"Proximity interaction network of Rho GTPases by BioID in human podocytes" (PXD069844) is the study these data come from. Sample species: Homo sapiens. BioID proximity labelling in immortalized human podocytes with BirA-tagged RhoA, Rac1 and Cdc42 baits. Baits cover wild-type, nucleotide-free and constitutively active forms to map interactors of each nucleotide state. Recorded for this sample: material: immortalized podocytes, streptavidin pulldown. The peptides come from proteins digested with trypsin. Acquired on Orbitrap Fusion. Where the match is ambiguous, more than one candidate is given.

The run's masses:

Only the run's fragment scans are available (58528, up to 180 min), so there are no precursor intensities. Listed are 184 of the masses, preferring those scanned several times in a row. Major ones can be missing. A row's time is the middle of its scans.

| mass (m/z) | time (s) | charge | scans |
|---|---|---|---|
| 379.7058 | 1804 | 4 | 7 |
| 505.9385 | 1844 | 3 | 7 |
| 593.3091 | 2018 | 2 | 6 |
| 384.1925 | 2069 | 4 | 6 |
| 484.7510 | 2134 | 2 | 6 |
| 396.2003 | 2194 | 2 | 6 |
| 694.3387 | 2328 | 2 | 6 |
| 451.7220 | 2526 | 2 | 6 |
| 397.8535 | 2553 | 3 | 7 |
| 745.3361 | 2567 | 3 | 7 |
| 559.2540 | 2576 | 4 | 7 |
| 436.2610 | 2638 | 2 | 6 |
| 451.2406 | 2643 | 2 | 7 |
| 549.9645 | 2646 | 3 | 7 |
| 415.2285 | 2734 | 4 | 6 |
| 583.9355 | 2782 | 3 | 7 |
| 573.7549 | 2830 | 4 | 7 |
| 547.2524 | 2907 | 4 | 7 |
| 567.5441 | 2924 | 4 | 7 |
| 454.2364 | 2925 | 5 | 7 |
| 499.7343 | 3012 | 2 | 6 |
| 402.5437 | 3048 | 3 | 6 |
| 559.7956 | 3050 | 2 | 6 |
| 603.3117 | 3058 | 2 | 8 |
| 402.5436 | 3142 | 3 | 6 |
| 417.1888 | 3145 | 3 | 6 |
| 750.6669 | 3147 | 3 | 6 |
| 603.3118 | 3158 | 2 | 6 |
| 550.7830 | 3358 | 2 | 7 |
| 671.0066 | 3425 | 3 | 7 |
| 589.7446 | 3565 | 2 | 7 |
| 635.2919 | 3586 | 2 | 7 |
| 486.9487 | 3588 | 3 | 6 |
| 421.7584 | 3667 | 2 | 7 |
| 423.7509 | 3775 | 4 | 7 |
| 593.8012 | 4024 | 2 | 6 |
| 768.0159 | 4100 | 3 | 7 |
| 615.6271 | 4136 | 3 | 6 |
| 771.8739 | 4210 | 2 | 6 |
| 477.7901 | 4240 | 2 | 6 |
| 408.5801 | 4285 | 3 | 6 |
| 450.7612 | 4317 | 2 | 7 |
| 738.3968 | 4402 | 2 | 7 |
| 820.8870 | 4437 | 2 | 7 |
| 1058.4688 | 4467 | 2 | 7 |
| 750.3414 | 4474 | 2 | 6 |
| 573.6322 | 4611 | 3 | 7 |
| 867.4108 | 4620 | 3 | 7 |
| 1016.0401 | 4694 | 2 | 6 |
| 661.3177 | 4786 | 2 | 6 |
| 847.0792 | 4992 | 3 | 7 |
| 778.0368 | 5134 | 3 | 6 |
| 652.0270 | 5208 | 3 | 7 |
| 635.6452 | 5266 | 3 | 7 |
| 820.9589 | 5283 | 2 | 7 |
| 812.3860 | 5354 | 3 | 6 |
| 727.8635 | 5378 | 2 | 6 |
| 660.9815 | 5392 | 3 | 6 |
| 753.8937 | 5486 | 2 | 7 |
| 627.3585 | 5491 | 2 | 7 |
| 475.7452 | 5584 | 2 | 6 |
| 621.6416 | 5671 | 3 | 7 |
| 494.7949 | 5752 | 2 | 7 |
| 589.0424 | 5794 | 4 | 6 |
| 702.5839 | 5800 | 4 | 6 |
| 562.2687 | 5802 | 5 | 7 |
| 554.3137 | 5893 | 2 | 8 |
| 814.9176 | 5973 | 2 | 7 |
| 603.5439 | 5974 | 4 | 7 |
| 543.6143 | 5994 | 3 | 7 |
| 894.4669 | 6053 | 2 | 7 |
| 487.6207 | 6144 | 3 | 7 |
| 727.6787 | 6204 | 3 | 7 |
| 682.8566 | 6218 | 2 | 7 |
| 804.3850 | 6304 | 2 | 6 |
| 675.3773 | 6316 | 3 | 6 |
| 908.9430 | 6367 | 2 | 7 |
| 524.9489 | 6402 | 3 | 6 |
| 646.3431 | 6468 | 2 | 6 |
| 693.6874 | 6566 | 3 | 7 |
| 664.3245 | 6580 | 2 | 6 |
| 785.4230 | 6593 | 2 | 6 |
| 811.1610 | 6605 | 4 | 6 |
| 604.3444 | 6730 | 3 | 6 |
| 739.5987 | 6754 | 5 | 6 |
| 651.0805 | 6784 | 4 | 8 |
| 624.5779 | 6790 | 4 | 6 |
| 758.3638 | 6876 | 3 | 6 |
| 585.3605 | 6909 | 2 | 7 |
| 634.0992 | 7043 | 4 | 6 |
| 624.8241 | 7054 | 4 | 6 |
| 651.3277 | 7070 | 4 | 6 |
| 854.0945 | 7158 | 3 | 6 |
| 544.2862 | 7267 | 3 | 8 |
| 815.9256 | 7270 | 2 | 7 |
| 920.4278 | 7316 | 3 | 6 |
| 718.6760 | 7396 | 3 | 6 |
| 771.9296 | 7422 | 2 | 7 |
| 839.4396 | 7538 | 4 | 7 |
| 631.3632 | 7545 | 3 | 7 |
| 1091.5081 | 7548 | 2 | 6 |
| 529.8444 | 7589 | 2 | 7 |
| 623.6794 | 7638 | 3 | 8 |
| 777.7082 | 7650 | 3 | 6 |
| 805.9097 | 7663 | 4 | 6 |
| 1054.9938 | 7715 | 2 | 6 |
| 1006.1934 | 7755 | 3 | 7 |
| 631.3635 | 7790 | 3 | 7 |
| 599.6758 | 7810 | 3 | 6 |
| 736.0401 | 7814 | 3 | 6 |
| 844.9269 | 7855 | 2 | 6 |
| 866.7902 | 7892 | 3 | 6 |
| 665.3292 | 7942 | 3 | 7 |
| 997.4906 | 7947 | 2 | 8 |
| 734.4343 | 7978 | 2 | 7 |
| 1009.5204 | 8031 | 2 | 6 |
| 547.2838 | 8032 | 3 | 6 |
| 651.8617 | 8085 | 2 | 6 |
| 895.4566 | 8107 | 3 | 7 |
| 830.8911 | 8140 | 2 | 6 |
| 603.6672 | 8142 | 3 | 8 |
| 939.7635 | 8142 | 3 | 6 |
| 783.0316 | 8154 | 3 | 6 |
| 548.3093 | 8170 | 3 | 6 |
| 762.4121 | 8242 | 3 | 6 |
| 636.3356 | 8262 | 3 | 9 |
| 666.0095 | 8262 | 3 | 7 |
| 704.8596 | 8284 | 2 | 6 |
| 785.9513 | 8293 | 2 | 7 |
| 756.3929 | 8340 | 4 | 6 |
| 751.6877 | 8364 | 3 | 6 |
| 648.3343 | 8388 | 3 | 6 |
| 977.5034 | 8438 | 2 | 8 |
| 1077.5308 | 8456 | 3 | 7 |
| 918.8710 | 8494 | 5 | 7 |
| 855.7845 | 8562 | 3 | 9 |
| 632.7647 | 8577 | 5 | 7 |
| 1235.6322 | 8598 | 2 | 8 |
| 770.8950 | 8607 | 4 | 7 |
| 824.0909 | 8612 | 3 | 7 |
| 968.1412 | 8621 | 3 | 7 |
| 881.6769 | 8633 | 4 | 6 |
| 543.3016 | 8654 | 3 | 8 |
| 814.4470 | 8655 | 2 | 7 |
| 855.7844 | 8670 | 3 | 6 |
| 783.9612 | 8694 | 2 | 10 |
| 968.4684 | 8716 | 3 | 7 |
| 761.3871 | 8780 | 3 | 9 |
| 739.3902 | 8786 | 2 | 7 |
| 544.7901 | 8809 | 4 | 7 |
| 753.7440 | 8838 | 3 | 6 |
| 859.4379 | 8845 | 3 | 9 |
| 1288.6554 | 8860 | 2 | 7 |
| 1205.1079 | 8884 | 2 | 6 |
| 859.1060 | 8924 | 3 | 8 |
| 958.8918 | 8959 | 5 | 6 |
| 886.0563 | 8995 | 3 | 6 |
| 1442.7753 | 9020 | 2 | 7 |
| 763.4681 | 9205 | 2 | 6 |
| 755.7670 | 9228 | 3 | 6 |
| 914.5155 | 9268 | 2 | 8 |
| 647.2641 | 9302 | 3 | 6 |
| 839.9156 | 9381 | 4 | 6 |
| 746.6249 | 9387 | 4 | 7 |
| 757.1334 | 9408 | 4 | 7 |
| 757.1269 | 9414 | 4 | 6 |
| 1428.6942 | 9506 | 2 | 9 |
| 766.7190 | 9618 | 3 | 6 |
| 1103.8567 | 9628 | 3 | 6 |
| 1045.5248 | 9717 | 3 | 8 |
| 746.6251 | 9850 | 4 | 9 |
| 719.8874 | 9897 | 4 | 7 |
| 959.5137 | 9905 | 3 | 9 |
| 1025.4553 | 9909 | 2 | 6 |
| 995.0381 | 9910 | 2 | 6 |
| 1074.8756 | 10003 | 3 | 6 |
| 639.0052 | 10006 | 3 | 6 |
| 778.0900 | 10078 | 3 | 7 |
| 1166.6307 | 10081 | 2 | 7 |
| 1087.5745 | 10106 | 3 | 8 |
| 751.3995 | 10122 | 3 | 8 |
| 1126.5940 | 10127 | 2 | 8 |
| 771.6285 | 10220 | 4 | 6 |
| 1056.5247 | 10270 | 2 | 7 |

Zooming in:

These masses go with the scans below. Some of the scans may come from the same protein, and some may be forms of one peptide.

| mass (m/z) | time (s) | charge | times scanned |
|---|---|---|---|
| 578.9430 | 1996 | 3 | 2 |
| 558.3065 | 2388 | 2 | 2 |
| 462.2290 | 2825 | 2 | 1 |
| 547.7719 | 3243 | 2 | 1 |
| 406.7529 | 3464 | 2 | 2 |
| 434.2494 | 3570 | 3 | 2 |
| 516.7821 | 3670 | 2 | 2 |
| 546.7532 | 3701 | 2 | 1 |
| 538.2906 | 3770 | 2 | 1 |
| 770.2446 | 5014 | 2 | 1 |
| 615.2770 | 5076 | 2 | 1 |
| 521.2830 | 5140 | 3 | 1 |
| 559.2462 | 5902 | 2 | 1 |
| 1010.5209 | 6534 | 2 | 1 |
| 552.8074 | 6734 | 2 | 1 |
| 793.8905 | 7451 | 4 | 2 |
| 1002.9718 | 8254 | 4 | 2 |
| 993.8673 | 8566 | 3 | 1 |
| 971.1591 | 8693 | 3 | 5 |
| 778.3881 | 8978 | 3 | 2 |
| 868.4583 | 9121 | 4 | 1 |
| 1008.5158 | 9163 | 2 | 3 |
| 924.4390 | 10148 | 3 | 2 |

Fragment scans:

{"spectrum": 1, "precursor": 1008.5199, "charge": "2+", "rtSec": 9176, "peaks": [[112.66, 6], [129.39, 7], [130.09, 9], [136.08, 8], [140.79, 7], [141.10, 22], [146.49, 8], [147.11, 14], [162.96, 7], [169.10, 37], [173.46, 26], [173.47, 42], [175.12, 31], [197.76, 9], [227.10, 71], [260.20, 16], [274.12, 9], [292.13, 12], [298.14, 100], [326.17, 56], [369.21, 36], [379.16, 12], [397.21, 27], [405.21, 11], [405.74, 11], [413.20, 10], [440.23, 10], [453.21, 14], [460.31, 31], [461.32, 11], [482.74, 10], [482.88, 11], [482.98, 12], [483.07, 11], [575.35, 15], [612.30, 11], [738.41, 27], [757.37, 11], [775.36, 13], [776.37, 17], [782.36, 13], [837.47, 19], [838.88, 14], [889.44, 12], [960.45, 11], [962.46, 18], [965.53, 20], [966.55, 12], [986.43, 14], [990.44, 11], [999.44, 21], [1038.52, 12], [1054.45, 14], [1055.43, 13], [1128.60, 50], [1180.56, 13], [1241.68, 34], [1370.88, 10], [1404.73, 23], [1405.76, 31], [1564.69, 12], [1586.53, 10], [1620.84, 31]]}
Interpretation: APEVSQYIYQVYDSILK
Confidence: 99%
Annotated peaks:
130.09,y1-NH3
136.08,imm(Y)
141.10,a2
147.11,y1
169.10,b2
260.20,y2
298.14,b3
326.17,int PEV
369.21,a4
379.16,int SQY
397.21,b4
405.21,int QYI
413.20,int PEVS
460.31,y4
575.35,y5
612.30,b6
738.41,y6
775.36,b7
837.47,y7
965.53,y8
1128.60,y9
1241.68,y10
1404.73,y11

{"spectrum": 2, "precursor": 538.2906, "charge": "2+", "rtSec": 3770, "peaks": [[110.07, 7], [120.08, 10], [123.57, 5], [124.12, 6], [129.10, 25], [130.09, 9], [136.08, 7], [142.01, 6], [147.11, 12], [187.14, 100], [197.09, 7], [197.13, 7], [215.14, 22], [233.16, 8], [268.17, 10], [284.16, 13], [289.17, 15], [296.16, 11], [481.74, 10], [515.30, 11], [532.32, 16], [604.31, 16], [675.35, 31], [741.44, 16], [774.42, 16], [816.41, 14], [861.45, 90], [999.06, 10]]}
Interpretation: TISVATVDGGR
Confidence: 99%
Annotated peaks:
187.14,a2
197.13,b2-H2O
215.14,b2
284.16,b3-H2O
289.17,y3
604.31,y6
675.35,y7
774.42,y8
861.45,y9

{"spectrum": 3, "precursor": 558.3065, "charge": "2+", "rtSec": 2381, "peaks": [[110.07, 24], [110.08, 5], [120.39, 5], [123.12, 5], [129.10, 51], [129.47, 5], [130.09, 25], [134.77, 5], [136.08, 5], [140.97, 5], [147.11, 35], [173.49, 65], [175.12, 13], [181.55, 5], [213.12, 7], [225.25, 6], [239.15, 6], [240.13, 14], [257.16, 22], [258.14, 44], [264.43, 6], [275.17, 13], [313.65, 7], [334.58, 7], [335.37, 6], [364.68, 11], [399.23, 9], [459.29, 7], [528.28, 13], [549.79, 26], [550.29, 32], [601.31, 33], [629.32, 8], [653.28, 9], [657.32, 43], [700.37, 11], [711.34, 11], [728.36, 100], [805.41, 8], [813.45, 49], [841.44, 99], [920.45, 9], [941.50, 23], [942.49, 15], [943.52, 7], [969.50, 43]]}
Interpretation: RLEEEALQK
Confidence: 99%
Annotated peaks:
129.10,y1-H2O
130.09,y1-NH3
147.11,y1
257.16,y2-H2O
258.14,y2-NH3
275.17,y2
364.68,b6++
399.23,b3
459.29,y4
528.28,b4
549.79,parent-NH3++
550.29,parent-NH3++ 13C
629.32,a5
657.32,b5
700.37,a6
711.34,b6-NH3
728.36,b6
813.45,a7
841.44,b7
941.50,a8
969.50,b8

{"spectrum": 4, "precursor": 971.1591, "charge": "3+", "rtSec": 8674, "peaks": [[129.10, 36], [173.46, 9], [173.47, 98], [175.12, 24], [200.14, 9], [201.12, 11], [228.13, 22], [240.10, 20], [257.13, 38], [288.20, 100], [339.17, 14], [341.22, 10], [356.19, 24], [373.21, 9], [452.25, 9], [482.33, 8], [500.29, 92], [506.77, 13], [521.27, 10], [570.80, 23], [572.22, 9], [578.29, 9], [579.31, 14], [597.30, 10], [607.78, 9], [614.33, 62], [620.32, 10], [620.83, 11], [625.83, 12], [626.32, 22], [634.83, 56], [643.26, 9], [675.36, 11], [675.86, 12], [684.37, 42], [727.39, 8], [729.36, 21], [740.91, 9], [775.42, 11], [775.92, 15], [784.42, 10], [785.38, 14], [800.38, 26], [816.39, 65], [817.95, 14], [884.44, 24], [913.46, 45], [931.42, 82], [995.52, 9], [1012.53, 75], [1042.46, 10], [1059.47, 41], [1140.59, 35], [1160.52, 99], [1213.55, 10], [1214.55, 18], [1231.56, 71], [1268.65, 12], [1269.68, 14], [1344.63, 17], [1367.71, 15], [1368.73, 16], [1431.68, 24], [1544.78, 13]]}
Interpretation: KPSETQELVQQVLSLATQDSDNPDLR
Confidence: 99%
Annotated peaks:
175.12,y1
200.14,int VQ-CO
201.12,int LS
228.13,int VQ
257.13,int QQ
288.20,y2
341.22,int LVQ
356.19,int VQQ
500.29,y4
506.77,b9++
570.80,b10++
597.30,y5-NH3
614.33,y5
625.83,b11-H2O++
626.32,b11-NH3++
634.83,b11++
675.36,b12-H2O++
675.86,b12-NH3++
684.37,b12++
729.36,y6
740.91,b13++
775.42,b14-H2O++
775.92,b14-NH3++
784.42,b14++
800.38,b7
816.39,y7
913.46,b8
931.42,y8
995.52,b9-NH3
1012.53,b9
1042.46,y9-NH3
1059.47,y9
1140.59,b10
1160.52,y10
1213.55,y11-H2O
1231.56,y11
1268.65,b11
1344.63,y12
1367.71,b12
1431.68,y13
1544.78,y14

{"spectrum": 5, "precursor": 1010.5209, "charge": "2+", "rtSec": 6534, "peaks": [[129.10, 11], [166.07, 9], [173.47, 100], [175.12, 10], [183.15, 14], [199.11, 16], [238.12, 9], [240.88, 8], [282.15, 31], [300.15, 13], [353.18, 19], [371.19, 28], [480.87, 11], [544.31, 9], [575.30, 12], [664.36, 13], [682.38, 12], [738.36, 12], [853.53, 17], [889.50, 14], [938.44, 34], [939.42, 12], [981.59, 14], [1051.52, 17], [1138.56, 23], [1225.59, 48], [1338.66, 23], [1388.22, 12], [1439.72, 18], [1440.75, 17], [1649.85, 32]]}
Interpretation: PTTAPITISSLAEYSNQAR
Confidence: 99%
Annotated peaks:
175.12,y1
199.11,b2
282.15,b3-H2O
300.15,b3
353.18,b4-H2O
371.19,b4
575.30,y5
664.36,b7-H2O
682.38,b7
738.36,y6
938.44,y8
1051.52,y9
1138.56,y10
1225.59,y11
1338.66,y12
1439.72,y13
1649.85,y15

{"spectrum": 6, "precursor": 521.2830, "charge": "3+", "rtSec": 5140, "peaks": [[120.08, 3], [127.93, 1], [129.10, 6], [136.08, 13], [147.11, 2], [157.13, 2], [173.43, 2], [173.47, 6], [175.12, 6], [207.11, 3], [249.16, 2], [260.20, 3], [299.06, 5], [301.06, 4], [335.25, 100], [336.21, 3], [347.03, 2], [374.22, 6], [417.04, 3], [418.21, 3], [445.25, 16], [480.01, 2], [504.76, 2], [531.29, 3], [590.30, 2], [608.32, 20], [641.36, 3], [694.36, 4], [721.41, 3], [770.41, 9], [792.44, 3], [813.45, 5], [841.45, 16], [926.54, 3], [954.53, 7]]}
Interpretation: LRLEEEALYAAQR
Confidence: 99%
Annotated peaks:
136.08,imm(Y)
175.12,y1
374.22,y3
445.25,y4
590.30,y10++
608.32,y5
641.36,b5
694.36,b12++
721.41,y6
770.41,b6
792.44,y7
813.45,a7
841.45,b7
926.54,a8
954.53,b8

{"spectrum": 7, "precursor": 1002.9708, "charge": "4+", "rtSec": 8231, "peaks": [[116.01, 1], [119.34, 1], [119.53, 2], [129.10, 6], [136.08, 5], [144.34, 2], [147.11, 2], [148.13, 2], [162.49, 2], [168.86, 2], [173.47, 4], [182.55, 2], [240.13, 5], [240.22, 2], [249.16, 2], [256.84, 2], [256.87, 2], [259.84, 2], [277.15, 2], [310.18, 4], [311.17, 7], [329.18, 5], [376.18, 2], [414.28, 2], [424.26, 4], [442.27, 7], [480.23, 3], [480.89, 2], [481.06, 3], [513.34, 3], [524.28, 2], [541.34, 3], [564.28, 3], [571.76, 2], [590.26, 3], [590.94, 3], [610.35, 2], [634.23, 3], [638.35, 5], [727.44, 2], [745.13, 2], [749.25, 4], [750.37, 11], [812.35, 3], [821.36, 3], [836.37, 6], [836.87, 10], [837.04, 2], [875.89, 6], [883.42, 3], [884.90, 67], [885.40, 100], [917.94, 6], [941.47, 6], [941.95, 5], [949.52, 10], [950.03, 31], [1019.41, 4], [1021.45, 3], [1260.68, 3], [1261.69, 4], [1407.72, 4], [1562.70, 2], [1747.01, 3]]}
Interpretation: GVTALVSDAIHNDLQDDSLYLPPC(cm)YDDAAKPEDVYK
Confidence: 90%
Annotated peaks:
129.10,a2
136.08,imm(Y)
147.11,y1
240.13,b3-H2O
310.18,y2
311.17,b4-H2O
329.18,b4
414.28,a5
424.26,b5-H2O
442.27,b5
513.34,a6
524.28,y4
541.34,b6
590.26,y15+++
610.35,b7-H2O
634.23,int PPC(cm)YD
749.25,int PPC(cm)YDD
750.37,y6
836.37,y14++
836.87,y14++ 13C
875.89,y15-H2O++
884.90,y15++
885.40,y15++ 13C
917.94,b18-NH3++

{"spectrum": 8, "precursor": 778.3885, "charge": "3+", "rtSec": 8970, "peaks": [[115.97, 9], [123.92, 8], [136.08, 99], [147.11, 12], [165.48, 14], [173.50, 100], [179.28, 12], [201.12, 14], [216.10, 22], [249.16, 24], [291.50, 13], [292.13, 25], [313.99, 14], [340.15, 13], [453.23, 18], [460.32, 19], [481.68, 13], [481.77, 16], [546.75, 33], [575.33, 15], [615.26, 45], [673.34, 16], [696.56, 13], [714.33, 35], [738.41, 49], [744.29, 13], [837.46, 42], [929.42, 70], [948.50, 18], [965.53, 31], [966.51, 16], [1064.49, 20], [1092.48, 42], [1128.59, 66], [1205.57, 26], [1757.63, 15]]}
Against scan 1, the neutral mass is about 317.12 Da heavier. The peaks in common include that scan's y1, y4, y6, y7, y8 and y9. Moved by the same mass: scan 1's b3 to 615.26 (b5 here), b4 to 714.33 (b6 here), b6 to 929.42 (b8 here), b7 to 1092.48 (b9 here).
Interpretation: C(cm)RAPEVSQYIYQVYDSILK
Confidence: 99%
Annotated peaks:
136.08,imm(Y)
147.11,y1
201.12,int SI
216.10,int SQ
292.13,int QY
460.32,y4
546.75,b9++
575.33,y5
615.26,b5
714.33,b6
738.41,y6
837.46,y7
929.42,b8
948.50,y8-NH3
965.53,y8
1064.49,a9
1092.48,b9
1128.59,y9
1205.57,b10

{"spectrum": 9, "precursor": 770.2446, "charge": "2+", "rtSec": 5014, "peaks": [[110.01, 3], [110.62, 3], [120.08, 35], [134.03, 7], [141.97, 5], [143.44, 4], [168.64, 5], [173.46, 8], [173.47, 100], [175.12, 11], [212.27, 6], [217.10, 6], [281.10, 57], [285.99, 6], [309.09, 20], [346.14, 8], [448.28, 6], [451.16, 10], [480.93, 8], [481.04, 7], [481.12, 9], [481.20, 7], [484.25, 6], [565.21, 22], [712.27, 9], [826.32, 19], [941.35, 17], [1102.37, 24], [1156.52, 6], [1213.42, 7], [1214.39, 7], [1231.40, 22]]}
Interpretation: FC(cm)EC(cm)DNFNC(cm)DR
Confidence: 99%
Annotated peaks:
120.08,imm(F)
175.12,y1
281.10,a2
309.09,b2
451.16,y3
565.21,y4
712.27,y5
826.32,y6
941.35,y7
1102.37,y8
1214.39,y9-NH3
1231.40,y9

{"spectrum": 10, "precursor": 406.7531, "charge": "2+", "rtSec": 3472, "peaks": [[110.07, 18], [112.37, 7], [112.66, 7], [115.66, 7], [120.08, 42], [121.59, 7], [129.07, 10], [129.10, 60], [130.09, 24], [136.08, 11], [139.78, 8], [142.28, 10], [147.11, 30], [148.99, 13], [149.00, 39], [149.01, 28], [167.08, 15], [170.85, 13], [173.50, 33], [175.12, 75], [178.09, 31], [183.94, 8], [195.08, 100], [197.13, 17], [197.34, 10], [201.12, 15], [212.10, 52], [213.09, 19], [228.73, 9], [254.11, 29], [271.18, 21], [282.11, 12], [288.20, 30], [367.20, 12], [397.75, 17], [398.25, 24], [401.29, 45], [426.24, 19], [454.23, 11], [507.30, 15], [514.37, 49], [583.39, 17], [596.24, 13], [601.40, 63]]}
Interpretation: NPITVIR
Confidence: 25%
Also possible: another sequence or form (confidence 75%)
Annotated peaks:
175.12,y1
195.08,b2-NH3
212.10,b2
271.18,y2-NH3
288.20,y2
397.75,parent-H2O++
426.24,b4
583.39,y5-H2O
601.40,y5

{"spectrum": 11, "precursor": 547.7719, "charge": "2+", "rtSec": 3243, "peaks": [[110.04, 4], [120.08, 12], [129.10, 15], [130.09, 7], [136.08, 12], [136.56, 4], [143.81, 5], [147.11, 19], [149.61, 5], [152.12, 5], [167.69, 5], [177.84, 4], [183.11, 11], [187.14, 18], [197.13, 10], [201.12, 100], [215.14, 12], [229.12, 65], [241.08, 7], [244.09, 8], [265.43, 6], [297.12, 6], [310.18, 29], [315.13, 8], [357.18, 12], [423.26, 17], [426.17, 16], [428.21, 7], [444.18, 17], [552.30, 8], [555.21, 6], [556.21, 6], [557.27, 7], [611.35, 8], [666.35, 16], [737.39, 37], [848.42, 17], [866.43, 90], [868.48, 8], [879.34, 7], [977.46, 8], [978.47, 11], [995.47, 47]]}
Interpretation: VEEANELYK
Confidence: 99%
Annotated peaks:
129.10,y1-H2O
130.09,y1-NH3
136.08,imm(Y)
147.11,y1
201.12,a2
229.12,b2
244.09,int NE
310.18,y2
315.13,int EAN
357.18,int NEL
423.26,y3
428.21,int ANEL
444.18,int EEAN
552.30,y4
666.35,y5
737.39,y6
848.42,y7-H2O
866.43,y7
977.46,y8-H2O
995.47,y8

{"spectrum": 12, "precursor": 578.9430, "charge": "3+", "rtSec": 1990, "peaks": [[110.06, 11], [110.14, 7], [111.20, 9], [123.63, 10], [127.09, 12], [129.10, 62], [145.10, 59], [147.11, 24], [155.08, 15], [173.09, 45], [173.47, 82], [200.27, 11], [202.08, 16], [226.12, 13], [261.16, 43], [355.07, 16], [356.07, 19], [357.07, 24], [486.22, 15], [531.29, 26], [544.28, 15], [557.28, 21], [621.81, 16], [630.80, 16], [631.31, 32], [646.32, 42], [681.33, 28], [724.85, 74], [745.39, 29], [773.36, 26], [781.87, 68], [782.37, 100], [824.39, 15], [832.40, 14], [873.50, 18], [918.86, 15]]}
Interpretation: ATNSTEEEKVDGNVNK
Confidence: 99%
Annotated peaks:
129.10,y1-H2O
145.10,a2
147.11,y1
155.08,b2-H2O
173.09,b2
202.08,int NS
261.16,y2
531.29,y5
557.28,y10-H2O++
621.81,y11-H2O++
630.80,y11++
646.32,y6
681.33,y12++
724.85,y13++
745.39,y7
773.36,y14-NH3++
781.87,y14++
782.37,y14++ 13C
832.40,y15++

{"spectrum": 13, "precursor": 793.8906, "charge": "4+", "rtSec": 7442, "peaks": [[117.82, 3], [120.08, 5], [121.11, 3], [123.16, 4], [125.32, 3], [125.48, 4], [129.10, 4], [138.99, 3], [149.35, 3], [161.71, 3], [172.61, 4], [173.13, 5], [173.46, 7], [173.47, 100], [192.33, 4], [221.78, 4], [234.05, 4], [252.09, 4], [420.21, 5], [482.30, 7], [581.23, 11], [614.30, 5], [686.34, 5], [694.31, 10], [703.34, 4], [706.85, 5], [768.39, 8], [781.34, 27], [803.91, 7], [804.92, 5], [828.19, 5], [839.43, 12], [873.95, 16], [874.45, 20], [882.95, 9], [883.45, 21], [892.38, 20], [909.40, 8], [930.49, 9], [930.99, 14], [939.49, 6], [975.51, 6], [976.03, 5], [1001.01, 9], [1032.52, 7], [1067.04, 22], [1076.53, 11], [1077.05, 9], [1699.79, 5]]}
Interpretation: AVTVNLFHM(ox)QHLQAASLADSLQSLC(cm)DSAK
Confidence: 90%
Annotated peaks:
120.08,imm(F)
129.10,y1-H2O
420.21,y4
581.23,y5
694.31,y6
768.39,b13++
781.34,y7
803.91,b14++
839.43,b15++
873.95,b16-H2O++
874.45,b16-NH3++
882.95,b16++
892.38,y8-NH3
909.40,y8
930.49,b17-H2O++
930.99,b17-NH3++
939.49,b17++
1032.52,b19++
1067.04,b20-H2O++

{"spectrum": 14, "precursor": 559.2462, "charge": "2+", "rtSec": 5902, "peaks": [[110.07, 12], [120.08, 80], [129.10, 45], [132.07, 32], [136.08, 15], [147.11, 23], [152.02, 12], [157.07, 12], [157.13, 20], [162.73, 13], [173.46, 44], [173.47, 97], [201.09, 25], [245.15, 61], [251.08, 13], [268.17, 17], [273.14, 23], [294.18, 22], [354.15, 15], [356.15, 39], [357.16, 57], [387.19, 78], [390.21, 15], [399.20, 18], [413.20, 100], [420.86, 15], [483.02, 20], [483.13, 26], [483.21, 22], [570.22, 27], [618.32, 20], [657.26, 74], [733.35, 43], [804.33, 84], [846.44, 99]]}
Interpretation: EAIFSDC(cm)FK
Confidence: 99%
Annotated peaks:
120.08,imm(F)
129.10,y1-H2O
147.11,y1
201.09,b2
294.18,y2
570.22,y4
657.26,y5
804.33,y6

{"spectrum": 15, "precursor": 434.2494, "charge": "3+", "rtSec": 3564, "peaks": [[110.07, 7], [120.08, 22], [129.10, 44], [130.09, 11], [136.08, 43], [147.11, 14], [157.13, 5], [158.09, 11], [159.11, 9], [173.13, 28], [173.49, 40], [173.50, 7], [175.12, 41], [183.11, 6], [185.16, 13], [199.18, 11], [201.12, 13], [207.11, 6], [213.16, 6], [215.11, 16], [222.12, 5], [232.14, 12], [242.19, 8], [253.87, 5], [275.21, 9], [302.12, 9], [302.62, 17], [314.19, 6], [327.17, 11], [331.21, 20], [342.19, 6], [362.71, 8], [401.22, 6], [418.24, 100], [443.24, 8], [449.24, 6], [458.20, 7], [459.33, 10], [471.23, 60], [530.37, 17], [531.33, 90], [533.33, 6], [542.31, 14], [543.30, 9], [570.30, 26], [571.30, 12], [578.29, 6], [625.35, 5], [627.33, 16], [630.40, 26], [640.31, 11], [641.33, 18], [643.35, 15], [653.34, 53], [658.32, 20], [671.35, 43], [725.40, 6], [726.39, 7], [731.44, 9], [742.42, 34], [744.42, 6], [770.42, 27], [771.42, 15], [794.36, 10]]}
Interpretation: RQGEVTVLSVGR
Confidence: 99%
Annotated peaks:
158.09,y1-NH3
173.13,int VT-CO
175.12,y1
183.11,int VT-H2O
185.16,int VL-CO
201.12,int VT
213.16,int VL
215.11,y2-NH3
232.14,y2
314.19,y3-NH3
327.17,b6-H2O++
331.21,y3
342.19,b3
401.22,y4-NH3
418.24,y4
443.24,a4
471.23,b4
531.33,y5
542.31,a5
570.30,b5
630.40,y6
643.35,a6
653.34,b6-H2O
671.35,b6
731.44,y7
742.42,a7
770.42,b7

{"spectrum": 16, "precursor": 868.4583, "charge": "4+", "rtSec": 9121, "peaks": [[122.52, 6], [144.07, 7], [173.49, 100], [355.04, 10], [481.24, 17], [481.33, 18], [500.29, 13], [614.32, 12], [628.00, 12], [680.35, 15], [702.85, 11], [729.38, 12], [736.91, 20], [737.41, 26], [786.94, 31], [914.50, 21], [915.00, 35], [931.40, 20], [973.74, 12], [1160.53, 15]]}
Interpretation: LFLK(cm)KPSETQELVQQVLSLATQDSDNPDLR
Confidence: 20%
Also possible: LFLKK(cm)PSETQELVQQVLSLATQDSDNPDLR (confidence 20%); another sequence or form (confidence 60%)
Annotated peaks under the best match:
500.29,y4
614.32,y5
680.35,b11++
736.91,b12++
737.41,b12++ 13C
914.50,b15++
915.00,b15++ 13C
931.40,y8
1160.53,y10

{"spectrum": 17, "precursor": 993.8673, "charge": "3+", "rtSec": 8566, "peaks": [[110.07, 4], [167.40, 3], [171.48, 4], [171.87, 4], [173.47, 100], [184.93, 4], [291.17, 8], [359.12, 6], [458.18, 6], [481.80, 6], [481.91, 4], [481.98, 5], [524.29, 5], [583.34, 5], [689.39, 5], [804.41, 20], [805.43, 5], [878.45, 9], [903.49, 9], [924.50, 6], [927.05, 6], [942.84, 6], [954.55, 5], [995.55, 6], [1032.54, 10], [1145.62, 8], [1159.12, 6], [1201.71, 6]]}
Interpretation: LVPGGLAQSTGLLAVNDEVLEVN(deam)GIEVSGK
Confidence: 60%
Also possible: another sequence or form (confidence 40%)
Annotated peaks:
291.17,y3
524.29,int PGGLAQ
689.39,y7
804.41,y8
878.45,y17-NH3++
903.49,y9
924.50,b10
1032.54,y10
1145.62,y11

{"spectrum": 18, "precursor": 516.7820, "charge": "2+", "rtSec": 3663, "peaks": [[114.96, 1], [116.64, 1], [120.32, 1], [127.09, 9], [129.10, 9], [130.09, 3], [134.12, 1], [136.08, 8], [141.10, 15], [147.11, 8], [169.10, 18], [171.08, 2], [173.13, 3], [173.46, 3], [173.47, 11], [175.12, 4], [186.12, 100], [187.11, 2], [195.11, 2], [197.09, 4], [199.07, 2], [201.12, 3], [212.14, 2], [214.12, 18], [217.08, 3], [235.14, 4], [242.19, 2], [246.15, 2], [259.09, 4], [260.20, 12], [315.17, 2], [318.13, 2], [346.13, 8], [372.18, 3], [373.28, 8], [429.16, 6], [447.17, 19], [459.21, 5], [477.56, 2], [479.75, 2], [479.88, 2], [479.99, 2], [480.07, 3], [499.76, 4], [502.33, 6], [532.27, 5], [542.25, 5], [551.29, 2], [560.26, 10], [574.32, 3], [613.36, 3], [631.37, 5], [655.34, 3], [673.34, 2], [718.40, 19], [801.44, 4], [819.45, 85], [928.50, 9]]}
Interpretation: NVTSEEILK
Confidence: 99%
Annotated peaks:
129.10,y1-H2O
130.09,y1-NH3
147.11,y1
173.13,int VT-CO
186.12,a2
197.09,b2-NH3
199.07,int SE-H2O
201.12,int VT
214.12,b2
217.08,int SE
242.19,y2-H2O
259.09,int EE
260.20,y2
315.17,b3
318.13,int TSE
346.13,int SEE
372.18,int EEI
373.28,y3
447.17,int TSEE
459.21,int SEEI
502.33,y4
613.36,y5-H2O
631.37,y5
718.40,y6
801.44,y7-H2O
819.45,y7

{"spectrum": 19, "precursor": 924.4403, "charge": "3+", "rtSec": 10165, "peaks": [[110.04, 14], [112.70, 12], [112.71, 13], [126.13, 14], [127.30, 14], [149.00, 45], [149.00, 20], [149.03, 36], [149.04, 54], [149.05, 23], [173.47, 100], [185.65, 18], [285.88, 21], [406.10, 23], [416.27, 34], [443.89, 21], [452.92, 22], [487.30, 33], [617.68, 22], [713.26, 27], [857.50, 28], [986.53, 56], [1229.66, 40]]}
Interpretation: YC(cm)M(ox)QLAQIQEM(ox)IGSVEEQLAQLR
Confidence: 60%
Also possible: another sequence or form (confidence 40%)
Annotated peaks:
416.27,y3
487.30,y4
713.26,b5
986.53,y8
1229.66,y11

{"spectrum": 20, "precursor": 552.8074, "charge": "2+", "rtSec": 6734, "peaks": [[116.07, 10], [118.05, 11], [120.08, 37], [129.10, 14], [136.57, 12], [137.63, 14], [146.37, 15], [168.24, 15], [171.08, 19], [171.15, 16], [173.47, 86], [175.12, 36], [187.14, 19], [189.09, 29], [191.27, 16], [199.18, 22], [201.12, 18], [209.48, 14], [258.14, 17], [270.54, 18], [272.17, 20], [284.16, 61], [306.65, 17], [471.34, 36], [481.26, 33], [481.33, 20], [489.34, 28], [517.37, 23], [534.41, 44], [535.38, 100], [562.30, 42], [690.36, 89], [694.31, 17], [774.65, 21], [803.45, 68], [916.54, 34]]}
Interpretation: STLIQC(cm)LIR
Confidence: 99%
Annotated peaks:
171.08,b2-H2O
175.12,y1
189.09,b2
284.16,b3-H2O
562.30,y4
690.36,y5
803.45,y6
916.54,y7

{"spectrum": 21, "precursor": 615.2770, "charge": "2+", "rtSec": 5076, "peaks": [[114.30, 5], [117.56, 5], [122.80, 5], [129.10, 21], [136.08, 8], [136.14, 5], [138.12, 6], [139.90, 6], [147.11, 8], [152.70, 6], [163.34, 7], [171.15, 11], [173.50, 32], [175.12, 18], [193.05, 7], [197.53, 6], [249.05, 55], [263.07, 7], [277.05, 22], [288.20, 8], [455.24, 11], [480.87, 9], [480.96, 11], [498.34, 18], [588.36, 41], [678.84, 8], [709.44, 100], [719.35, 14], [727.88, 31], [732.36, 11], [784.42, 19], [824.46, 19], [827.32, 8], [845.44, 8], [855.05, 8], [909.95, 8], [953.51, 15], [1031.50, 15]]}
Interpretation: DC(cm)EDPNPLIR
Confidence: 99%
Annotated peaks:
175.12,y1
249.05,a2
277.05,b2
288.20,y2
498.34,y4
709.44,y6
824.46,y7
953.51,y8

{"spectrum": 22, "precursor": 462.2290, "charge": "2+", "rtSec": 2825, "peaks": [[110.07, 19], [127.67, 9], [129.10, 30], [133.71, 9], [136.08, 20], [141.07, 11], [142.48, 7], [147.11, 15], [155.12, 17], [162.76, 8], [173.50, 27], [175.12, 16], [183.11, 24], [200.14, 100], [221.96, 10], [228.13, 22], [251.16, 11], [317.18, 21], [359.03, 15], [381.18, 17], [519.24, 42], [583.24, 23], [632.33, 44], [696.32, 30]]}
Interpretation: NLISDSM(ox)K
Confidence: 80%
Also possible: another sequence or form (confidence 20%)
Annotated peaks:
129.10,y1-H2O
147.11,y1
200.14,a2
228.13,b2
317.18,y3-CH4SO
381.18,y3
519.24,y5-CH4SO
583.24,y5
632.33,y6-CH4SO
696.32,y6

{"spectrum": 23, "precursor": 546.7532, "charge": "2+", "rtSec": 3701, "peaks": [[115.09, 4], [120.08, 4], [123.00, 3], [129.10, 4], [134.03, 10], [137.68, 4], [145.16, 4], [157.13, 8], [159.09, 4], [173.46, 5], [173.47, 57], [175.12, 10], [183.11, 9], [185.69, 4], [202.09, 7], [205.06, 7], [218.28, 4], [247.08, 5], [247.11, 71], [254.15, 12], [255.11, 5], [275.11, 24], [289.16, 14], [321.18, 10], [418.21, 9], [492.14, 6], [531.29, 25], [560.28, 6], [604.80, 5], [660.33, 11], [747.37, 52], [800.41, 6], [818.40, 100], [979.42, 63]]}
Interpretation: IC(cm)ASEIENR
Confidence: 99%
Annotated peaks:
175.12,y1
247.11,a2
275.11,b2
289.16,y2
418.21,y3
531.29,y4
660.33,y5
747.37,y6
818.40,y7
979.42,y8

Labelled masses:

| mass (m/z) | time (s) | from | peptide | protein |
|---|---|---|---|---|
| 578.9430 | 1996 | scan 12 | ATNSTEEEKVDGNVNK | ARHGAP29 |
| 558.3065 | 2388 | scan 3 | RLEEEALQK | ARHGAP29 |
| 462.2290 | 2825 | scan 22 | NLISDSM(ox)K (uncertain) | POLR1E, if the peptide is right |
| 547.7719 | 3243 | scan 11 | VEEANELYK | ARHGAP29 |
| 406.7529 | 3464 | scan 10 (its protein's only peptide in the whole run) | NPITVIR (only a guess) | KDM6B, if the peptide is right (rests on one peptide) |
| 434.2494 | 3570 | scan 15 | RQGEVTVLSVGR | RELL1 |
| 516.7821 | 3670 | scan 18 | NVTSEEILK | POLR1E |
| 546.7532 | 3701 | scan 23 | IC(cm)ASEIENR | ARHGAP29 |
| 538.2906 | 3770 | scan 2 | TISVATVDGGR | LRP8 |
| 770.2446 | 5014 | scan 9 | FC(cm)EC(cm)DNFNC(cm)DR | ITGB1 |
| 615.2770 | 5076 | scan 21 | DC(cm)EDPNPLIR | AP2B1 (or a close relative) |
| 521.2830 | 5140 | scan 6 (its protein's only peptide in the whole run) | LRLEEEALYAAQR | AP1AR (rests on one peptide) |
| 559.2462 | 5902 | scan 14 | EAIFSDC(cm)FK | ARHGAP29 |
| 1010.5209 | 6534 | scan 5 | PTTAPITISSLAEYSNQAR | ARHGAP29 |
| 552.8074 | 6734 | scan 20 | STLIQC(cm)LIR | BMS1 |
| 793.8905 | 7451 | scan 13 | AVTVNLFHM(ox)QHLQAASLADSLQSLC(cm)DSAK | ARHGAP29 |
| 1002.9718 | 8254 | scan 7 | GVTALVSDAIHNDLQDDSLYLPPC(cm)YDDAAKPEDVYK | POLR1E |
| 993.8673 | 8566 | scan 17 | LVPGGLAQSTGLLAVNDEVLEVN(deam)GIEVSGK (uncertain) | PARD6B, if the peptide is right |
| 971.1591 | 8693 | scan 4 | KPSETQELVQQVLSLATQDSDNPDLR | AP2B1 |
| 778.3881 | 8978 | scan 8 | C(cm)RAPEVSQYIYQVYDSILK | AP2B1 |
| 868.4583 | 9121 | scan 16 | LFLK(cm)KPSETQELVQQVLSLATQDSDNPDLR (only a guess) | AP2B1, if the peptide is right |
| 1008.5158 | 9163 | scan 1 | APEVSQYIYQVYDSILK | AP2B1 |
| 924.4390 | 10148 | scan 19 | YC(cm)M(ox)QLAQIQEM(ox)IGSVEEQLAQLR (uncertain) | KRT14 (or a close relative), a contaminant, if the peptide is right |

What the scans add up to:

- Scans 1, 4, 8 and 21: 4 peptides of AP-2 complex subunit beta (AP2B1, P63010). These scans cover residues 94-103, 495-520 and 918-936 of its 937 residues. 1 of the peptides could also come from a close relative. Scan 16 may belong here too.
- Scans 3, 5, 11, 12, 13, 14 and 23: 7 peptides of Rho GTPase-activating protein 29 (ARHGAP29, Q52LW3). These scans cover residues 64-72, 373-390, 427-455, 469-484, 690-698 and 855-873 of its 1261 residues.
- Scans 7 and 18: 2 peptides of DNA-directed RNA polymerase I subunit RPA49 (POLR1E, Q9GZS1). These scans cover residues 180-215 and 237-245 of its 419 residues. Scan 22 may belong here too.